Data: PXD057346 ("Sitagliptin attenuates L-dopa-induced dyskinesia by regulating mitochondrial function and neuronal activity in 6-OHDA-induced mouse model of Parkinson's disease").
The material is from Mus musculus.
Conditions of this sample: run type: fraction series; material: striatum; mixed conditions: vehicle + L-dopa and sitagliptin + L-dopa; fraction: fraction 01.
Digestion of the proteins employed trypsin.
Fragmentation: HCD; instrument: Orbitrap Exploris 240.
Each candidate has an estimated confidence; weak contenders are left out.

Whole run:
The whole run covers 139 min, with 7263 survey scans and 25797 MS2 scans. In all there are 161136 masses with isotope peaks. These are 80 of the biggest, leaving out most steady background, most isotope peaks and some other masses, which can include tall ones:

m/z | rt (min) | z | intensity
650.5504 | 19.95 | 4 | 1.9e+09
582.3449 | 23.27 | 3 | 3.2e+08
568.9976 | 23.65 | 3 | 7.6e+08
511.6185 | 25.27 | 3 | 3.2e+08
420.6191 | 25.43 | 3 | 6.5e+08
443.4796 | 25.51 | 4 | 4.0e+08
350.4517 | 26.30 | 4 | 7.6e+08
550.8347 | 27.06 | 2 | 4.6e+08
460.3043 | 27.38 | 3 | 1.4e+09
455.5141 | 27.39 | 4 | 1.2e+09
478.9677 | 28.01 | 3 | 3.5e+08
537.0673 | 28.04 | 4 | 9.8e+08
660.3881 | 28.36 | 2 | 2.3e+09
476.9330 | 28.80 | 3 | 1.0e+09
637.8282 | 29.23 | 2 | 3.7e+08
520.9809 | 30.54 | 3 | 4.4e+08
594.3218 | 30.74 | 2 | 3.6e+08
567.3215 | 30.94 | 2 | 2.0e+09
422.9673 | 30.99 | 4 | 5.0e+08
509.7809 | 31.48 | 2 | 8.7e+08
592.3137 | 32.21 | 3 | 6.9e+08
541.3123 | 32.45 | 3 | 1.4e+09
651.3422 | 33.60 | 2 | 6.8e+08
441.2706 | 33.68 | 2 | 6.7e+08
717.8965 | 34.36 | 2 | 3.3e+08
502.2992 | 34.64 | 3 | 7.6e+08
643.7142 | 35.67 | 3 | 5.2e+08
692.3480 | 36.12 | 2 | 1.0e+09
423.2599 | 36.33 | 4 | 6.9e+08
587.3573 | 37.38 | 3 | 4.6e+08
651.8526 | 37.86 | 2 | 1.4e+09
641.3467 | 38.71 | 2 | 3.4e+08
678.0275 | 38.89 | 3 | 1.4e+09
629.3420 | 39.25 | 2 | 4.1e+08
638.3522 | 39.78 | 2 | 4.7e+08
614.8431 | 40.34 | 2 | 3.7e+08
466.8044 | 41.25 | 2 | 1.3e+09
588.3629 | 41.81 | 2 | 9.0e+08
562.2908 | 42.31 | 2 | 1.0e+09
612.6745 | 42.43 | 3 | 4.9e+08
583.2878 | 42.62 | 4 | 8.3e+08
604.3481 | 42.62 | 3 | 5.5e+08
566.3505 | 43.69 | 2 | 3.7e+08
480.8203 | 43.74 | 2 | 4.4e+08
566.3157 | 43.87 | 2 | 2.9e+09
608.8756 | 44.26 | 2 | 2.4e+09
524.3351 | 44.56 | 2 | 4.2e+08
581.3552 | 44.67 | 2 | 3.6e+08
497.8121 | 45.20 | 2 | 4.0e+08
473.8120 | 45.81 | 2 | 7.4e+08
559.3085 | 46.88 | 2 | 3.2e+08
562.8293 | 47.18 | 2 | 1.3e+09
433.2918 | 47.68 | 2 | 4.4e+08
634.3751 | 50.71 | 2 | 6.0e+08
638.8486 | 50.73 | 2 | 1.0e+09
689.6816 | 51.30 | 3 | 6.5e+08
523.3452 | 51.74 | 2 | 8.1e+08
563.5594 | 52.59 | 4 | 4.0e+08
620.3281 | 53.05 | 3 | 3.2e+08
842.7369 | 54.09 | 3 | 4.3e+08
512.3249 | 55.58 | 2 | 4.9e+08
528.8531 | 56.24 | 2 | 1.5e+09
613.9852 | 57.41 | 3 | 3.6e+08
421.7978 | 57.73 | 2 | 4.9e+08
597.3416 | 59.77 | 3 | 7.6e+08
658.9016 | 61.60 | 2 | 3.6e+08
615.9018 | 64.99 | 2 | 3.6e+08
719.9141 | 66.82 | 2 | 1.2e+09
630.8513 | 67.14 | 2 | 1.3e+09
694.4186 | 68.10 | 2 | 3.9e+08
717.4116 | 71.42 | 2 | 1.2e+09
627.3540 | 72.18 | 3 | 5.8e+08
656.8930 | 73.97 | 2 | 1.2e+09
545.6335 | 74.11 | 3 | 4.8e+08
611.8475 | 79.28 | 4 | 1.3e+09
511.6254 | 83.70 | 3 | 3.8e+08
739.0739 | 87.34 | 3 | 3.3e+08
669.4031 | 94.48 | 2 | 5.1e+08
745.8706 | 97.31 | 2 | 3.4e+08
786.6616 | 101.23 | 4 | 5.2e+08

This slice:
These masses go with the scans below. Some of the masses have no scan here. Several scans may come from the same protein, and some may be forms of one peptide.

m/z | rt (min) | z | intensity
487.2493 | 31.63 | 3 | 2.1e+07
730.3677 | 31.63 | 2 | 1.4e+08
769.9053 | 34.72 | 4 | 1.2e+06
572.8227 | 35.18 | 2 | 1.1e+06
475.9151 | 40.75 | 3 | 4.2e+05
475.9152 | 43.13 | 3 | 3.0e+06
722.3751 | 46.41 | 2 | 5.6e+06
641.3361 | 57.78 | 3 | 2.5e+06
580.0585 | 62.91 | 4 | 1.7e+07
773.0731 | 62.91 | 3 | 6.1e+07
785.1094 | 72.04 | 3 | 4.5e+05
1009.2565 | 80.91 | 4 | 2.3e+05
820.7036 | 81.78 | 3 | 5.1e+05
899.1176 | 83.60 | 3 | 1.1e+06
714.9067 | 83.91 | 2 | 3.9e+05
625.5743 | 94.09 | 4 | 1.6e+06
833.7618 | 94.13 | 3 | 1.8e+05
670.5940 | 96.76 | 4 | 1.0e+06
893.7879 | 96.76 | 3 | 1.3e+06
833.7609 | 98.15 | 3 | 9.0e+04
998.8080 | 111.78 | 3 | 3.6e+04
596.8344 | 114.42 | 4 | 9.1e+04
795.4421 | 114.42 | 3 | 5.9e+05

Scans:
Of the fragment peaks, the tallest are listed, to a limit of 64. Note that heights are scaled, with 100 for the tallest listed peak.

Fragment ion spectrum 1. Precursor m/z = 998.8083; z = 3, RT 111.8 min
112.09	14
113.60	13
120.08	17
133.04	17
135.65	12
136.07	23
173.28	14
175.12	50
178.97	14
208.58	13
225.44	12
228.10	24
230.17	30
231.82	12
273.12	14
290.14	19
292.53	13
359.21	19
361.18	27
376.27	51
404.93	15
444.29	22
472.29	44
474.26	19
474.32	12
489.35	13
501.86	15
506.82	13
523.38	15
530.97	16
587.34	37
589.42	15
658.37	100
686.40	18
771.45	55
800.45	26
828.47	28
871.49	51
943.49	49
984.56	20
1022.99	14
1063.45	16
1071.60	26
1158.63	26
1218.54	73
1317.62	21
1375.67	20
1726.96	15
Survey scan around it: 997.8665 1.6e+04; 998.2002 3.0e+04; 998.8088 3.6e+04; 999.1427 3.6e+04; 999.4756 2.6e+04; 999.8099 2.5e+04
Peaks accounted for: y1 +R (175.12) | y2 +N(+0.98) (290.14) | y3 +A (361.18) | y4 +L (474.26) | y5 +L (587.34) | y6 +V (686.40) | y7 +N (800.45) | y8 +A (871.49) | y9 +L (984.56) | y10 +S (1071.60) | y11 +S (1158.63) | y13 +GC(+57.02) (1375.67) | b1 +(+229.16)-E (359.21) | b2 +L (472.29) | b3 +W (658.37) | b4 +L (771.45) | b5 +G (828.47) | b6 +D (943.49) | b8 +C(+57.02)D (1218.54) | b9 +V (1317.62) | y2-NH3 (273.12) | a2 (444.29) | imm(R-NH3) (112.09) | imm(C(cam)) (133.04) | cleaved tag (230.17)
Candidates: {"(+229.16)-ELWLGDC(+57.02)DVTNSGC(+57.02)SSLANVLLAN(+0.98)R": "confident"}
Protein: Ribonuclease inhibitor (Rnh1, Q91VI7)

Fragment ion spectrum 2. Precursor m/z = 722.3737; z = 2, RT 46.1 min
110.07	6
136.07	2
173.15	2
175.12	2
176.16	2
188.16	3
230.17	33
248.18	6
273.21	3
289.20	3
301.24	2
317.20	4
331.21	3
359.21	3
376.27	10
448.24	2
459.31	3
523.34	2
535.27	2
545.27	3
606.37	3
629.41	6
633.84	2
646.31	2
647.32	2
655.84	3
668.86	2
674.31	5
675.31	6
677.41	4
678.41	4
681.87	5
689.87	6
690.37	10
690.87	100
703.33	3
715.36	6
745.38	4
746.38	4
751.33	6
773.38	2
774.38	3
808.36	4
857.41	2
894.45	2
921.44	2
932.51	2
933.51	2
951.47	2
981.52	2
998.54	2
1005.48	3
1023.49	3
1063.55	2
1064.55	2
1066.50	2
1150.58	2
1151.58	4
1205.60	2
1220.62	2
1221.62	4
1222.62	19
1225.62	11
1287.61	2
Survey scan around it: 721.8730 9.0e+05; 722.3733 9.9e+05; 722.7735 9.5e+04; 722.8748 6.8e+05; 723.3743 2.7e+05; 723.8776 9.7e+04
Peaks accounted for: y1 +K(+229.16) (376.27) | b1 +(+229.16)-S (317.20) | b2 +M (448.24) | b3 +S (535.27) | b5 +TD (751.33) | b6 +G (808.36) | b7 +L (921.44) | y2-CH4SO (459.31) | y4-CH4SO (629.41) | y7-CH4SO (932.51) | y8-CH4SO (1063.55) | a1 (289.20) | precursor-CH4SO++ (690.37) | cleaved tag (230.17) | y7-CH4SO isotope (933.51) | y8-CH4SO isotope (1064.55)
Candidates: {"(+229.16)-SMSTDGLM(+15.99)K(+229.16)": "probable"}
Protein: Citrate synthase, mitochondrial (Cs, Q9CZU6)

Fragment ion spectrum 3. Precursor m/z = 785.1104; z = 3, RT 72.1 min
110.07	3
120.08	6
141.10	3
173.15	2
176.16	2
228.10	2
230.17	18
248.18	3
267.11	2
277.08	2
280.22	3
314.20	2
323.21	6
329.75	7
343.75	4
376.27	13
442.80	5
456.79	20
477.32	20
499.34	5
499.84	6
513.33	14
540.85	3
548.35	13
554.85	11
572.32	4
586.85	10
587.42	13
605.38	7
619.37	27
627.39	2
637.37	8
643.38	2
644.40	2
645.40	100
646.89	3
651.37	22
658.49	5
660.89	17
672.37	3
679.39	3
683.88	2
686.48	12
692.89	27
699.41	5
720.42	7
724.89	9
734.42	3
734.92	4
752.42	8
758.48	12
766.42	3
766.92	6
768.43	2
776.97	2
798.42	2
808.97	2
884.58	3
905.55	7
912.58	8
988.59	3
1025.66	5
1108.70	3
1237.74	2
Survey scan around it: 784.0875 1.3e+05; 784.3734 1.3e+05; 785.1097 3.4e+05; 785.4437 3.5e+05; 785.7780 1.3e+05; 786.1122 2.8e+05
Peaks accounted for: y1 +K(+229.16) (376.27) | y2 +T (477.32) | y3 +A (548.35) | y4 +P (645.40) | y4++ (323.21) | y5 +L (758.48) | y6 +F (905.55) | b1 +(+229.16)-K(+229.16) (587.42) | b2 +V (686.48) | b2++ (343.75) | b4 +PE (912.58) | b4++ (456.79) | b5 +L (1025.66) | b5++ (513.33) | b6++ +M(+15.99) (586.85) | b7++ +E (651.37) | b8++ +M(+15.99) (724.89) | b9++ +F (798.42) | y4-H2O (627.39) | y4-H2O++ (314.20) | y7-CH4SO (988.59) | b6-CH4SO (1108.70) | b7-CH4SO (1237.74) | a2 (658.49) | a4 (884.58) | int. M(+15.99)E (277.08) | imm(F) (120.08) | cleaved tag (230.17)
Candidates: {"(+229.16)-K(+229.16)VPELM(+15.99)EM(+15.99)FLPATK(+229.16)": "confident"}
Protein: AP-1 complex subunit gamma-1 (Ap1g1, P22892)

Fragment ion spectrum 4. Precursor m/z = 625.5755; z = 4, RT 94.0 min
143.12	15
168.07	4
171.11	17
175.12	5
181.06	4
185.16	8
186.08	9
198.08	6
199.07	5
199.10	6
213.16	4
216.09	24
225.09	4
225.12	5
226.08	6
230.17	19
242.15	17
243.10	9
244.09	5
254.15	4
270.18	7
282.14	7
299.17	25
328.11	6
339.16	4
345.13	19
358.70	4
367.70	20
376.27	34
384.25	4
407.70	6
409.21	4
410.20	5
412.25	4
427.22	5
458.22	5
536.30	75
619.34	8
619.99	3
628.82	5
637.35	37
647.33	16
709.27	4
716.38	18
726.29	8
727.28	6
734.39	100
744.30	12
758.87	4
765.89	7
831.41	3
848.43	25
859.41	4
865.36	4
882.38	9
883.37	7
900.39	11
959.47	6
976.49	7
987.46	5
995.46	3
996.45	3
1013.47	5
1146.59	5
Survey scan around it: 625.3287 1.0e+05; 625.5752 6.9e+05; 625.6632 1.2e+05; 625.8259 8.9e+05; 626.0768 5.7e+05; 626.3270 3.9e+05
Peaks accounted for: y1 +K(+229.16) (376.27) | y2 +C(+57.02) (536.30) | y3 +T (637.35) | y4 +P (734.39) | y4++ (367.70) | y5 +N (848.43) | y6 +Q (976.49) | y8 +GL (1146.59) | b2 +TN (216.09) | b3 +E (345.13) | b4 +L (458.22) | b8 (744.30) | b10 +VG (900.39) | b11 +L (1013.47) | y3-H2O (619.34) | y4-H2O (716.38) | y4-H2O++ (358.70) | y5-NH3 (831.41) | y6-NH3 (959.47) | y9-H2O++ (628.82) | b2-H2O (198.08) | b2-NH3 (199.07) | b3-NH3 (328.11) | b8-H2O (726.29) | b8-NH3 (727.28) | b10-H2O (882.38) | b10-NH3 (883.37) | b11-H2O (995.46) | b11-NH3 (996.45) | int. LG-CO (143.12) | int. LG (171.11) | int. LV-CO (185.16) | int. QG (186.08) | int. PT (199.10) | int. LV (213.16) | int. NE-H2O (226.08) | int. LQ (242.15) | int. QN (243.10) | int. NE (244.09) | int. VGL (270.18) | int. LQG (299.17) | int. LQGL (412.25) | int. QGLQ (427.22) | cleaved tag (230.17)
Candidates: {"TNELGDGGVGLVLQGLQNPTC(+57.02)K(+229.16)": "confident"}
Protein: Ribonuclease inhibitor (Rnh1, Q91VI7)

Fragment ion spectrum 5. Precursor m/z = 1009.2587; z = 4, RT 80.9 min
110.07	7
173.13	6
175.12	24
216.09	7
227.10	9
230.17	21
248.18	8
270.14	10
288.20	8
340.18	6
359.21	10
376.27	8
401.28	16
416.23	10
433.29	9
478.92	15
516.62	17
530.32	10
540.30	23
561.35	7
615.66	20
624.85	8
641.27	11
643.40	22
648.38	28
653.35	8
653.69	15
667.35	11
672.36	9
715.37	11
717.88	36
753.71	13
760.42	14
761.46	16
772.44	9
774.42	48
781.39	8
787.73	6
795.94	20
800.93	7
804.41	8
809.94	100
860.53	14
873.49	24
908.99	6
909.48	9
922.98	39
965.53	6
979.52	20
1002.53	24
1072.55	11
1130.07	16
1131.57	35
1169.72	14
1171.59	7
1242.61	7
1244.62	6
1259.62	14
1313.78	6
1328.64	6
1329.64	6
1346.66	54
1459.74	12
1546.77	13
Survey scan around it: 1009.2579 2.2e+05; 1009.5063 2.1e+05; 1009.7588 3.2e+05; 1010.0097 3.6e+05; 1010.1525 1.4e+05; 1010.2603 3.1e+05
Peaks accounted for: y1 +R (175.12) | y2 +L (288.20) | y3 +L (401.28) | y4 +E (530.32) | y5 +L (643.40) | y6 +E (772.44) | y7 +T (873.49) | y8 +E (1002.53) | y9 +E (1131.57) | y10 +Q (1259.62) | y11 +S (1346.66) | y12 +L (1459.74) | y13 +S (1546.77) | b1 +(+229.16)-E (359.21) | b2 +G (416.23) | b5 +PPG (667.35) | b6 +H (804.41) | b8++ +SK(+229.16) (624.85) | b10++ +GE (717.88) | b10+++ (478.92) | b11++ +L (774.42) | b11+++ (516.62) | b12++ +A (809.94) | b12+++ (540.30) | b14++ +PE (922.98) | b14+++ (615.66) | b15++ +L (979.52) | b15+++ (653.35) | b16+++ +G (672.36) | b17++ +E (1072.55) | b17+++ (715.37) | b18++ +D (1130.07) | b18+++ (753.71) | b20++ +TQ (1244.62) | y10-NH3 (1242.61) | y11-H2O (1328.64) | y11-NH3 (1329.64) | b12-H2O++ (800.93) | b19-H2O++ (1171.59) | int. QS (216.09) | int. PE (227.10) | int. PEL (340.18) | int. PELGED (641.27) | imm(H) (110.07) | cleaved tag (230.17) | b15+++ isotope (653.69)
Candidates: {"(+229.16)-EGPPGHSK(+229.16)GELAPELGEDTQSLSQEETELELLR": "confident"}
Protein: DNA polymerase delta subunit 4 (Pold4, Q9CWP8)

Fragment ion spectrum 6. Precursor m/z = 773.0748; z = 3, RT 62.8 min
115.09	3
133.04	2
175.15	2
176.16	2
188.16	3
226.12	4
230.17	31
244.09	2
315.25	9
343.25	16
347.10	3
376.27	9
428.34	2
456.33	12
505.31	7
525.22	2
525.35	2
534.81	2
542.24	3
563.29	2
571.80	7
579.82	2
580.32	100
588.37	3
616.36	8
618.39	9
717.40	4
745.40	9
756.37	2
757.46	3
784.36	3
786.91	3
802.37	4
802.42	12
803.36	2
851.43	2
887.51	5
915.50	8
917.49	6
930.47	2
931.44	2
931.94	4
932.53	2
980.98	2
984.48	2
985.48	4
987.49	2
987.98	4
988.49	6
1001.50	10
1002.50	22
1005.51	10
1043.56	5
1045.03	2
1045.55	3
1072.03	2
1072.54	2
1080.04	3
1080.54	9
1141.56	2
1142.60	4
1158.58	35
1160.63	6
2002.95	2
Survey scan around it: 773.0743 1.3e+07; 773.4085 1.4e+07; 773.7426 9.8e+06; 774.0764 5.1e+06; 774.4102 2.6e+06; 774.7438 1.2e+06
Peaks accounted for: y1 +K(+229.16) (376.27) | y2 +E (505.31) | y3 +L (618.39) | y7++ (580.32) | y11++ (786.91) | y12++ +E (851.43) | y13++ +C(+57.02) (931.44) | y14++ +L (987.98) | b1 +(+229.16)-L (343.25) | b2 +L (456.33) | b3 +C(+57.02) (616.36) | b4 +E (745.40) | b5 +G (802.42) | b6 +L (915.50) | b7 +Q (1043.56) | b8 +D (1158.58) | y4-NH3 (757.46) | y5-NH3 (917.49) | y6-NH3 (1045.55) | y7-NH3 (1142.60) | y7-NH3++ (571.80) | b8-NH3 (1141.56) | a1 (315.25) | a2 (428.34) | a3 (588.37) | a4 (717.40) | a6 (887.51) | int. PQ (226.12) | int. QD (244.09) | int. C(+57.02)EG (347.10) | int. PQC(+57.02)R (542.24) | int. PQC(+57.02)RLE (784.36) | imm(C(cam)) (133.04) | cleaved tag (230.17) | y13++ isotope (931.94) | y14++ isotope (988.49)
Candidates: {"(+229.16)-LLC(+57.02)EGLQDPQC(+57.02)RLEK(+229.16)": "confident"}
Protein: Ribonuclease inhibitor (Rnh1, Q91VI7)

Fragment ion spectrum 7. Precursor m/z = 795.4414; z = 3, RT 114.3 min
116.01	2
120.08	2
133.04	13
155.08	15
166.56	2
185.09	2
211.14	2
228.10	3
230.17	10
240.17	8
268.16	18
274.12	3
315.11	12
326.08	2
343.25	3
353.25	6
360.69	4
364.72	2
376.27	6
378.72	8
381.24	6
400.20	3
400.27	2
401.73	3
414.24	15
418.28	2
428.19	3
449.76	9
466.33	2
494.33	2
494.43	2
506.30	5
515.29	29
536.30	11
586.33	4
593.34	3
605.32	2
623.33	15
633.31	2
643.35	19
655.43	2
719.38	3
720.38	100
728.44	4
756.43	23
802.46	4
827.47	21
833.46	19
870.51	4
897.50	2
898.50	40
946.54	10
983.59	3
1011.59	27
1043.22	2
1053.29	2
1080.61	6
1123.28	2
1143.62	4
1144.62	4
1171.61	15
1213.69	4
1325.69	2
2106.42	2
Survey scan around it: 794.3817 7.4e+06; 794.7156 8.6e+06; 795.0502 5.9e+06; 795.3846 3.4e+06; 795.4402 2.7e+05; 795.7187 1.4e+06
Peaks accounted for: y1 +K(+229.16) (376.27) | y2 +C(+57.02) (536.30) | y3 +S (623.33) | y4 +P (720.38) | y4++ (360.69) | y5 +L (833.46) | y6 +L (946.54) | y9 +PGL (1213.69) | b1 +(+229.16)-L (343.25) | b2 +G (400.27) | b3 +N(+0.98) (515.29) | b4 +A (586.33) | b5 +G (643.35) | b6 +I (756.43) | b7 +A (827.47) | b8 +A (898.50) | b9 +L (1011.59) | b10 +C(+57.02) (1171.61) | b12 +PG (1325.69) | y3-H2O (605.32) | a6 (728.44) | a8 (870.51) | a9 (983.59) | a10 (1143.62) | int. PG (155.08) | int. PS (185.09) | int. LP (211.14) | int. PGL (268.16) | int. LC(+57.02) (274.12) | int. C(+57.02)PG (315.11) | int. PGLL (381.24) | int. LC(+57.02)PG (428.19) | int. PGLLL (494.33) | imm(C(cam)) (133.04) | cleaved tag (230.17) | a10 isotope (1144.62)
Candidates: {"(+229.16)-LGN(+0.98)AGIAALC(+57.02)PGLLLPSC(+57.02)K(+229.16)": "confident"}
Protein: Ribonuclease inhibitor (Rnh1, Q91VI7)

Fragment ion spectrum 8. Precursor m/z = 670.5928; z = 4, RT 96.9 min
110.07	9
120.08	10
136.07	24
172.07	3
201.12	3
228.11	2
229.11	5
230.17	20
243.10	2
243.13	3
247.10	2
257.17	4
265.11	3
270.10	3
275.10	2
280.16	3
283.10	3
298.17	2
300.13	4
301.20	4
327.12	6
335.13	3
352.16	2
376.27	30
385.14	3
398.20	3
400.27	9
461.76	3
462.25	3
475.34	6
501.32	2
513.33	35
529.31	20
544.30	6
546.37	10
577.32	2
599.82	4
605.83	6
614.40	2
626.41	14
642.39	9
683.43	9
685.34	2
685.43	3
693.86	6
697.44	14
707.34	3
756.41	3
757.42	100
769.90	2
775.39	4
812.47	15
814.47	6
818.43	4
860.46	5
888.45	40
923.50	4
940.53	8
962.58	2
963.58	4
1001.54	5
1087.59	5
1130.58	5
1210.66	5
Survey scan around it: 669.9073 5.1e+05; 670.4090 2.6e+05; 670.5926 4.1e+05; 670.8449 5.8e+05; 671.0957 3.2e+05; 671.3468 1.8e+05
Peaks accounted for: y1 +K(+229.16) (376.27) | y2 +H (513.33) | y2++ (257.17) | y3 +L (626.41) | y4 +A (697.44) | y5 +D (812.47) | y6 +Q (940.53) | y7 +F (1087.59) | y7++ (544.30) | y10++ +GNQ (693.86) | y11++ +Y (775.39) | b1 +(+229.16)-A (301.20) | b2 +V (400.27) | b3 +E (529.31) | b4 +L (642.39) | b5 +D (757.42) | b6 +M (888.45) | b7 +L (1001.54) | b8 +E (1130.58) | y6-NH3 (923.50) | y6-H2O++ (461.76) | y6-NH3++ (462.25) | y8-NH3++ (599.82) | y10-NH3++ (685.34) | a3 (501.32) | a4 (614.40) | a6 (860.46) | int. GN (172.07) | int. VE-CO (201.12) | int. VE (229.11) | int. NQ (243.10) | int. EL (243.13) | int. GNQ (300.13) | int. YGN (335.13) | imm(H) (110.07) | imm(F) (120.08) | imm(Y) (136.07) | cleaved tag (230.17)
Candidates: {"(+229.16)-AVELDMLEYGNQFQDALHK(+229.16)": "confident"}
Protein: Glutaredoxin-2, mitochondrial (Glrx2, Q923X4)

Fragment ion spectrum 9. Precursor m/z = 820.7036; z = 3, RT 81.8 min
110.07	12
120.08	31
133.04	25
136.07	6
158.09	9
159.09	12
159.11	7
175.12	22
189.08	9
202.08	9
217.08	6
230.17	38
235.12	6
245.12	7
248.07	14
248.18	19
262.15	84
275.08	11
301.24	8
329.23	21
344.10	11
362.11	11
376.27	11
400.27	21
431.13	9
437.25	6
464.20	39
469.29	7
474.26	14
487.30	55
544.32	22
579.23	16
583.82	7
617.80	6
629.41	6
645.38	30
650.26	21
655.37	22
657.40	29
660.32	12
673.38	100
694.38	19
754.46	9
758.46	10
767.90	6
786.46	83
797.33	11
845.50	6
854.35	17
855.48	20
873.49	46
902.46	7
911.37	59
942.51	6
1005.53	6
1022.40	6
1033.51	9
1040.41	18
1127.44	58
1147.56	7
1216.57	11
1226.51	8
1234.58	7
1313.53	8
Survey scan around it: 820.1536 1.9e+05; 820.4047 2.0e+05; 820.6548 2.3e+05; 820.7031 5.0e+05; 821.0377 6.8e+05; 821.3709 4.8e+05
Peaks accounted for: y1 +R (175.12) | y2 +S (262.15) | y4 +SD (464.20) | y5 +D (579.23) | y6 +A (650.26) | y7 +F (797.33) | y8 +G (854.35) | y9 +G (911.37) | y10 +E (1040.41) | y11 +S (1127.44) | y12 +V (1226.51) | y13 +S (1313.53) | b1 +(+229.16)-V (329.23) | b2 +A (400.27) | b3 +S (487.30) | b4 +W (673.38) | b5 +L (786.46) | b6 +S (873.49) | b7 +C(+57.02) (1033.51) | b8 +N (1147.56) | b9 +S (1234.58) | y1-NH3 (158.09) | y2-NH3 (245.12) | y10-H2O (1022.40) | b3-H2O (469.29) | b4-H2O (655.37) | b6-H2O (855.48) | b9-H2O (1216.57) | a1 (301.24) | a4 (645.38) | a5 (758.46) | a6 (845.50) | a7 (1005.53) | int. SE-CO (189.08) | int. NS (202.08) | int. SE (217.08) | int. SC(+57.02) (248.07) | int. C(+57.02)N (275.08) | int. SC(+57.02)N-H2O (344.10) | int. SC(+57.02)N (362.11) | imm(F) (120.08) | imm(C(cam)) (133.04) | imm(W) (159.09) | cleaved tag (230.17)
Candidates: {"(+229.16)-VASWLSC(+57.02)NSVSEGGFADSDSR": "confident"}
Protein: Histone-lysine N-methyltransferase SETDB1 (Setdb1, O88974)

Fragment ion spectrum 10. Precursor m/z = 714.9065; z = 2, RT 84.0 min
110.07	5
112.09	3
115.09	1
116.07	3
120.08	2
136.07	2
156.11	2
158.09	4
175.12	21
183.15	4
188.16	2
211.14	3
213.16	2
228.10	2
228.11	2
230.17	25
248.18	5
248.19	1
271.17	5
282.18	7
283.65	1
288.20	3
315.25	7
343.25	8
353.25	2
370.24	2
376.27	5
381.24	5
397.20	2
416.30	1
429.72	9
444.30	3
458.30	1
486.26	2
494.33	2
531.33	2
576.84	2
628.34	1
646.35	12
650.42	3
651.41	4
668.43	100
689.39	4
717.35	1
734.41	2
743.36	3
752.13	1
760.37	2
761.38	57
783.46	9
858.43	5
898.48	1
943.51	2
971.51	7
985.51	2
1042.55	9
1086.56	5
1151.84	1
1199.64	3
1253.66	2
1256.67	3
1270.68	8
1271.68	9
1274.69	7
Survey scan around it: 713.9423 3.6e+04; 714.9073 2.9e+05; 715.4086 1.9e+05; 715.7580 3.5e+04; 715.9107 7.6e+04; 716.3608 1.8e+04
Peaks accounted for: y1 +R (175.12) | y2 +L (288.20) | y4 +AV (458.30) | y6 +PL (668.43) | y7 +D (783.46) | y8 +D (898.48) | y9 +S (985.51) | y10 +T (1086.56) | b1 +(+229.16)-L (343.25) | b2 +T (444.30) | b3 +S (531.33) | b4 +D (646.35) | b5 +D (761.38) | b6 +P (858.43) | b7 +L (971.51) | b8 +A (1042.55) | y1-NH3 (158.09) | y2-NH3 (271.17) | y3-NH3 (370.24) | y6-NH3 (651.41) | b4-H2O (628.34) | b5-H2O (743.36) | a1 (315.25) | a2 (416.30) | a7 (943.51) | int. PL-CO (183.15) | int. PL (211.14) | int. VL (213.16) | int. PLA (282.18) | int. PLAV (381.24) | int. DPLA (397.20) | int. PLAVL (494.33) | imm(R-NH3) (112.09) | cleaved tag (230.17)
Candidates: {"(+229.16)-LTSDDPLAVLR": "confident"}
Protein: TELO2-interacting protein 1 homolog (Tti1, Q91V83)

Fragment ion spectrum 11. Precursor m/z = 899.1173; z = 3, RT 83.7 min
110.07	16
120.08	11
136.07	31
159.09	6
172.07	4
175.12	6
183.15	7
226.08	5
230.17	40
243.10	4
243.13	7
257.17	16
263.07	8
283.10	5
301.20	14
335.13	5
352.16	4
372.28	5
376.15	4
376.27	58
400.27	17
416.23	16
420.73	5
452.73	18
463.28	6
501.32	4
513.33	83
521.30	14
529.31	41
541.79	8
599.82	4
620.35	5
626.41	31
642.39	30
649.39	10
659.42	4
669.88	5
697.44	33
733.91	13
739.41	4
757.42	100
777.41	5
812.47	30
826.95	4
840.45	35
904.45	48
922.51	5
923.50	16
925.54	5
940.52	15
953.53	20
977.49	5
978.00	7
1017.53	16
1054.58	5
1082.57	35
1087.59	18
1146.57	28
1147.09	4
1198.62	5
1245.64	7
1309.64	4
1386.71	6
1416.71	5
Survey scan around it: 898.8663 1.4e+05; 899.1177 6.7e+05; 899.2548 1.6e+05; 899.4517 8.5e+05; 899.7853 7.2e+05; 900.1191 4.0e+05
Against scan 8, this peptide measures about 15.99 Da heavier. Recurring here: scan 8's y1, y2, y2++, y3, y4, y5, y6 and y7. Moved by the same mass: that scan's b6 to 904.45, b7 to 1017.53, b8 to 1146.57.
Peaks accounted for: y1 +K(+229.16) (376.27) | y2 +H (513.33) | y2++ (257.17) | y3 +L (626.41) | y4 +A (697.44) | y5 +D (812.47) | y6 +Q (940.52) | y7 +F (1087.59) | y10 +GNQ (1386.71) | b1 +(+229.16)-A (301.20) | b2 +V (400.27) | b3 +E (529.31) | b4 +L (642.39) | b5 +D (757.42) | b6 +M(+15.99) (904.45) | b7 +L (1017.53) | b8 +E (1146.57) | b9 +Y (1309.64) | y6-H2O (922.51) | y6-NH3 (923.50) | y8-NH3 (1198.62) | y8-NH3++ (599.82) | b5-H2O (739.41) | b6-CH4SO (840.45) | b7-CH4SO (953.53) | b8-CH4SO (1082.57) | b9-CH4SO (1245.64) | a2 (372.28) | a3 (501.32) | int. GN (172.07) | int. NQ (243.10) | int. EL (243.13) | int. DM(+15.99) (263.07) | int. YGN (335.13) | int. LDM(+15.99) (376.15) | imm(H) (110.07) | imm(F) (120.08) | imm(Y) (136.07) | cleaved tag (230.17)
Candidates: {"(+229.16)-AVELDM(+15.99)LEYGNQFQDALHK(+229.16)": "confident"}
Protein: Glutaredoxin-2, mitochondrial (Glrx2, Q923X4)

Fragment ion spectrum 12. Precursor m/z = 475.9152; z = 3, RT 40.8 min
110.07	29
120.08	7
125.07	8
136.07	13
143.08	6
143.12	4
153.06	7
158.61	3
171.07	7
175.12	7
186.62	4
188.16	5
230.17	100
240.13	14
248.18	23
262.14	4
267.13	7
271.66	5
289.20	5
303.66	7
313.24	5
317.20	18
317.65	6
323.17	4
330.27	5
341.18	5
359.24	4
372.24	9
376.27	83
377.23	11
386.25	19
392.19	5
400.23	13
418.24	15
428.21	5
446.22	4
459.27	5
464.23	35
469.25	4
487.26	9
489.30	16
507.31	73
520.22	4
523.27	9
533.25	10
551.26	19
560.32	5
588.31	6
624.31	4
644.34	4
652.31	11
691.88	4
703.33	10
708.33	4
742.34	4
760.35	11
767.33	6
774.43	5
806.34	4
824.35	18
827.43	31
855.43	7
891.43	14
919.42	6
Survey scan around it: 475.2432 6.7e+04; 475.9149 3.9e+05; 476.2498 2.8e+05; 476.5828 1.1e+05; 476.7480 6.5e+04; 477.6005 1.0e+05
Peaks accounted for: none
Candidates: no confident match

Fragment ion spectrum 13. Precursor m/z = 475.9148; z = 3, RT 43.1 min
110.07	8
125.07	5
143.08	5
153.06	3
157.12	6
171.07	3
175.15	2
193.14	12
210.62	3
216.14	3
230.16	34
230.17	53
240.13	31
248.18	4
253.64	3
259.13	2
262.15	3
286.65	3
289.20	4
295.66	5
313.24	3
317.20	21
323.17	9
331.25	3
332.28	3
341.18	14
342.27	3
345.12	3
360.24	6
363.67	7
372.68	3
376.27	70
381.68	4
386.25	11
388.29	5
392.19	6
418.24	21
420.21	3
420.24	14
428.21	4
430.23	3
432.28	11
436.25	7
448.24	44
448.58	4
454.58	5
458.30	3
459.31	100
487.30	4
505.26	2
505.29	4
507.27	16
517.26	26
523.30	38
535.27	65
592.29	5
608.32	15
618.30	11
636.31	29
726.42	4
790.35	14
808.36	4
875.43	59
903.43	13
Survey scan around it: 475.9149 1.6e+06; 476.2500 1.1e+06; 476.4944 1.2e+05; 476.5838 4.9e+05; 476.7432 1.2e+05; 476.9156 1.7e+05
Peaks accounted for: none
Candidates: none found

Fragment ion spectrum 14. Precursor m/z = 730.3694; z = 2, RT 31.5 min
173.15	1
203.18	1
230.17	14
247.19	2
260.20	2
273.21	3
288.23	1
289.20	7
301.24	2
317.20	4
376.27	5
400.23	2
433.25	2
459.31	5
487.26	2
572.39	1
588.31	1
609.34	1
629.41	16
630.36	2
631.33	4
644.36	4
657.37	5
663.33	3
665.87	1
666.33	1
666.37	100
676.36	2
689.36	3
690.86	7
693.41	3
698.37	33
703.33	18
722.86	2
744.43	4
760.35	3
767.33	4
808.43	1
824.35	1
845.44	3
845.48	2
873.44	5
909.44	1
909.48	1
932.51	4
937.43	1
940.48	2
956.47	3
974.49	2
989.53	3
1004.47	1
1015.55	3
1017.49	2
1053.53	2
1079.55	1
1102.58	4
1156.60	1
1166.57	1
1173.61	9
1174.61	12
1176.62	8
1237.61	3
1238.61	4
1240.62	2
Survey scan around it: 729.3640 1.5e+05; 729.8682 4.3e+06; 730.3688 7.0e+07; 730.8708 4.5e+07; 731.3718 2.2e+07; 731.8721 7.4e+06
Relative to scan 2, this peptide measures about 15.99 Da heavier. The peaks in common include scan 2's b1 and y1. Shifted by that mass: scan 2's b5 to 767.33, b6 to 824.35, b7 to 937.43.
Peaks accounted for: y1 +K(+229.16) (376.27) | y4 +GLM(+15.99) (693.41) | y5 +D (808.43) | y6 +T (909.48) | b1 +(+229.16)-S (317.20) | b5 (767.33) | b6 +G (824.35) | b7 +L (937.43) | y2-CH4SO (459.31) | y3-CH4SO (572.39) | y4-CH4SO (629.41) | y5-CH4SO (744.43) | y6-CH4SO (845.48) | y7-CH4SO (932.51) | y8-CH4SO (1079.55) | b2-CH4SO (400.23) | b3-CH4SO (487.26) | b4-CH4SO (588.31) | b5-CH4SO (703.33) | b6-CH4SO (760.35) | b7-CH4SO (873.44) | a1 (289.20) | a7 (909.44) | precursor-CH4SO++ (698.37) | cleaved tag (230.17)
Candidates: {"(+229.16)-SM(+15.99)STDGLM(+15.99)K(+229.16)": "probable"}
Protein: Citrate synthase, mitochondrial (Cs, Q9CZU6)

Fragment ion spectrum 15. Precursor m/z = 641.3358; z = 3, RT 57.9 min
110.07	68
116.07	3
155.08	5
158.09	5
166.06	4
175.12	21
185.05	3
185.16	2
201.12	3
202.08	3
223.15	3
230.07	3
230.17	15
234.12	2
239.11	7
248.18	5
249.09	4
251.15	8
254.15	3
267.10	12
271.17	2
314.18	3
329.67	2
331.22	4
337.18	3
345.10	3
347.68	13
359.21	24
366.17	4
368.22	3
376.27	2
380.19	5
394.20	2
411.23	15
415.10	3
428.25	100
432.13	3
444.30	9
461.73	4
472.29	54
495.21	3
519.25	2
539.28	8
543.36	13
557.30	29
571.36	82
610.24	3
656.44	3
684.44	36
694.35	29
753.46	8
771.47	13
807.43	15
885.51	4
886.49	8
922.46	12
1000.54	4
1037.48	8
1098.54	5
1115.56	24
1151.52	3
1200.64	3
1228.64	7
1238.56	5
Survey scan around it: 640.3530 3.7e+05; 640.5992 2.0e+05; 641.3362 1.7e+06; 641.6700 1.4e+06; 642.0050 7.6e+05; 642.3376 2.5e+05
Peaks accounted for: y1 +R (175.12) | y4 +PGV (428.25) | y5 +E (557.30) | y6 +H (694.35) | y6++ (347.68) | y7 +L (807.43) | y8 +D (922.46) | y8++ (461.73) | y9 +N(+0.98) (1037.48) | y9++ (519.25) | y10 +N (1151.52) | y11 +S (1238.56) | b1 +(+229.16)-E (359.21) | b2 +L (472.29) | b3 +V (571.36) | b4 +L (684.44) | b5 +S (771.47) | b6 +N (885.51) | b7 +N(+0.98) (1000.54) | b8 +D (1115.56) | b9 +L (1228.64) | y1-NH3 (158.09) | y3-NH3 (314.18) | y4-NH3 (411.23) | y5-H2O (539.28) | b5-H2O (753.46) | b8-NH3 (1098.54) | a1 (331.22) | a2 (444.30) | a3 (543.36) | a4 (656.44) | a9 (1200.64) | int. PG (155.08) | int. LS (201.12) | int. SN (202.08) | int. LH-CO (223.15) | int. NN(+0.98) (230.07) | int. HE-CO (239.11) | int. HE-H2O (249.09) | int. LH (251.15) | int. PGV (254.15) | int. HE (267.10) | int. NN(+0.98)D (345.10) | int. DLH (366.17) | int. LHE (380.19) | int. SNN(+0.98)D (432.13) | int. DLHE (495.21) | imm(H) (110.07) | cleaved tag (230.17)
Candidates: {"(+229.16)-ELVLSNN(+0.98)DLHEPGVR": "confident"}
Protein: Ribonuclease inhibitor (Rnh1, Q91VI7)

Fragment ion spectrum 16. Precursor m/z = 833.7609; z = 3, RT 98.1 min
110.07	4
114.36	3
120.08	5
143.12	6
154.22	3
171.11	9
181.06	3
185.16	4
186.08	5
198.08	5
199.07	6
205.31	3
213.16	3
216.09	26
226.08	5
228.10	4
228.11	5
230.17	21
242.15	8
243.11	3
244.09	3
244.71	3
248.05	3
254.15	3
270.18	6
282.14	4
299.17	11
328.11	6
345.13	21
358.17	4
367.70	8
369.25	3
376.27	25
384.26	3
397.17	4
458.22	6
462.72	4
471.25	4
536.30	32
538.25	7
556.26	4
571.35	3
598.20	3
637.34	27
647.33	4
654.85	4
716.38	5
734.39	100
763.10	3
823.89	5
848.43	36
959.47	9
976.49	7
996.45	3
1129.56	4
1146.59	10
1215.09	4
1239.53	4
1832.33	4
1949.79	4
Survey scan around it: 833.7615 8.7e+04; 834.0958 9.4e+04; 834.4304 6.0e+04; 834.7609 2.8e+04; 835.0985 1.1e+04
The same neutral mass as scan 4, in a different charge state, but 4 min later. Shared peaks include that scan's y1, y2, y3, y4, y4++, y5, y6 and y8.
Peaks accounted for: y1 +K(+229.16) (376.27) | y2 +C(+57.02) (536.30) | y3 +T (637.34) | y4 +P (734.39) | y4++ (367.70) | y5 +N (848.43) | y6 +Q (976.49) | y8 +GL (1146.59) | b2 +TN (216.09) | b3 +E (345.13) | b4 +L (458.22) | y4-H2O (716.38) | y6-NH3 (959.47) | b2-H2O (198.08) | b2-NH3 (199.07) | b3-NH3 (328.11) | b11-NH3 (996.45) | int. LG-CO (143.12) | int. LG (171.11) | int. LV-CO (185.16) | int. QG (186.08) | int. LV (213.16) | int. NE-H2O (226.08) | int. LQ (242.15) | int. QN (243.11) | int. NE (244.09) | int. VGL (270.18) | int. LQG (299.17) | int. VGLV (369.25) | cleaved tag (230.17)
Candidates: {"TNELGDGGVGLVLQGLQNPTC(+57.02)K(+229.16)": "probable"}
Protein: Ribonuclease inhibitor (Rnh1, Q91VI7)

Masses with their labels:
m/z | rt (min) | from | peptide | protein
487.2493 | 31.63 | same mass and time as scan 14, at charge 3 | (+229.16)-SM(+15.99)STDGLM(+15.99)K(+229.16) | Cs
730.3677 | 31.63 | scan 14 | (+229.16)-SM(+15.99)STDGLM(+15.99)K(+229.16) | Cs
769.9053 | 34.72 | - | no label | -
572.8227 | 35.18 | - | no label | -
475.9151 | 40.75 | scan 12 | no label | -
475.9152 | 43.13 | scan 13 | no label | -
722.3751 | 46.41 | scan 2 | (+229.16)-SMSTDGLM(+15.99)K(+229.16) | Cs
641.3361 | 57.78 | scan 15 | (+229.16)-ELVLSNN(+0.98)DLHEPGVR | Rnh1
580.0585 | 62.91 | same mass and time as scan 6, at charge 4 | (+229.16)-LLC(+57.02)EGLQDPQC(+57.02)RLEK(+229.16) | Rnh1
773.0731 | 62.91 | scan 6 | (+229.16)-LLC(+57.02)EGLQDPQC(+57.02)RLEK(+229.16) | Rnh1
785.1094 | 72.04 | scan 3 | (+229.16)-K(+229.16)VPELM(+15.99)EM(+15.99)FLPATK(+229.16) | Ap1g1
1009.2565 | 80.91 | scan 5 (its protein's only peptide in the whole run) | (+229.16)-EGPPGHSK(+229.16)GELAPELGEDTQSLSQEETELELLR | Pold4 (rests on one peptide)
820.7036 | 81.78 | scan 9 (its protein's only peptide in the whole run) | (+229.16)-VASWLSC(+57.02)NSVSEGGFADSDSR | Setdb1 (rests on one peptide)
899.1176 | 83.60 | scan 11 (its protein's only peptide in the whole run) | (+229.16)-AVELDM(+15.99)LEYGNQFQDALHK(+229.16) | Glrx2 (rests on one peptide)
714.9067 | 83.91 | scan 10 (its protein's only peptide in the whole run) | (+229.16)-LTSDDPLAVLR | Tti1 (rests on one peptide)
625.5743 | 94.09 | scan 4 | TNELGDGGVGLVLQGLQNPTC(+57.02)K(+229.16) | Rnh1
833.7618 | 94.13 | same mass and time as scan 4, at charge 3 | TNELGDGGVGLVLQGLQNPTC(+57.02)K(+229.16) | Rnh1
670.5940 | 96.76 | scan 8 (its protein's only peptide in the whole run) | (+229.16)-AVELDMLEYGNQFQDALHK(+229.16) | Glrx2 (rests on one peptide)
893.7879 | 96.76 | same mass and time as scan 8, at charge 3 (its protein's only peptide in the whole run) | (+229.16)-AVELDMLEYGNQFQDALHK(+229.16) | Glrx2 (rests on one peptide)
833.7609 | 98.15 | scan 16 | TNELGDGGVGLVLQGLQNPTC(+57.02)K(+229.16) | Rnh1
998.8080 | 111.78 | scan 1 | (+229.16)-ELWLGDC(+57.02)DVTNSGC(+57.02)SSLANVLLAN(+0.98)R | Rnh1
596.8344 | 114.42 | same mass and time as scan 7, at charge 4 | (+229.16)-LGN(+0.98)AGIAALC(+57.02)PGLLLPSC(+57.02)K(+229.16) | Rnh1
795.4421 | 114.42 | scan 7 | (+229.16)-LGN(+0.98)AGIAALC(+57.02)PGLLLPSC(+57.02)K(+229.16) | Rnh1

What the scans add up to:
- Scans 1, 4, 6, 7, 15 and 16: 5 peptides of Ribonuclease inhibitor (Rnh1, Q91VI7). These scans cover residues 60-81, 127-141, 169-183, 234-252 and 369-393 of its 456 residues.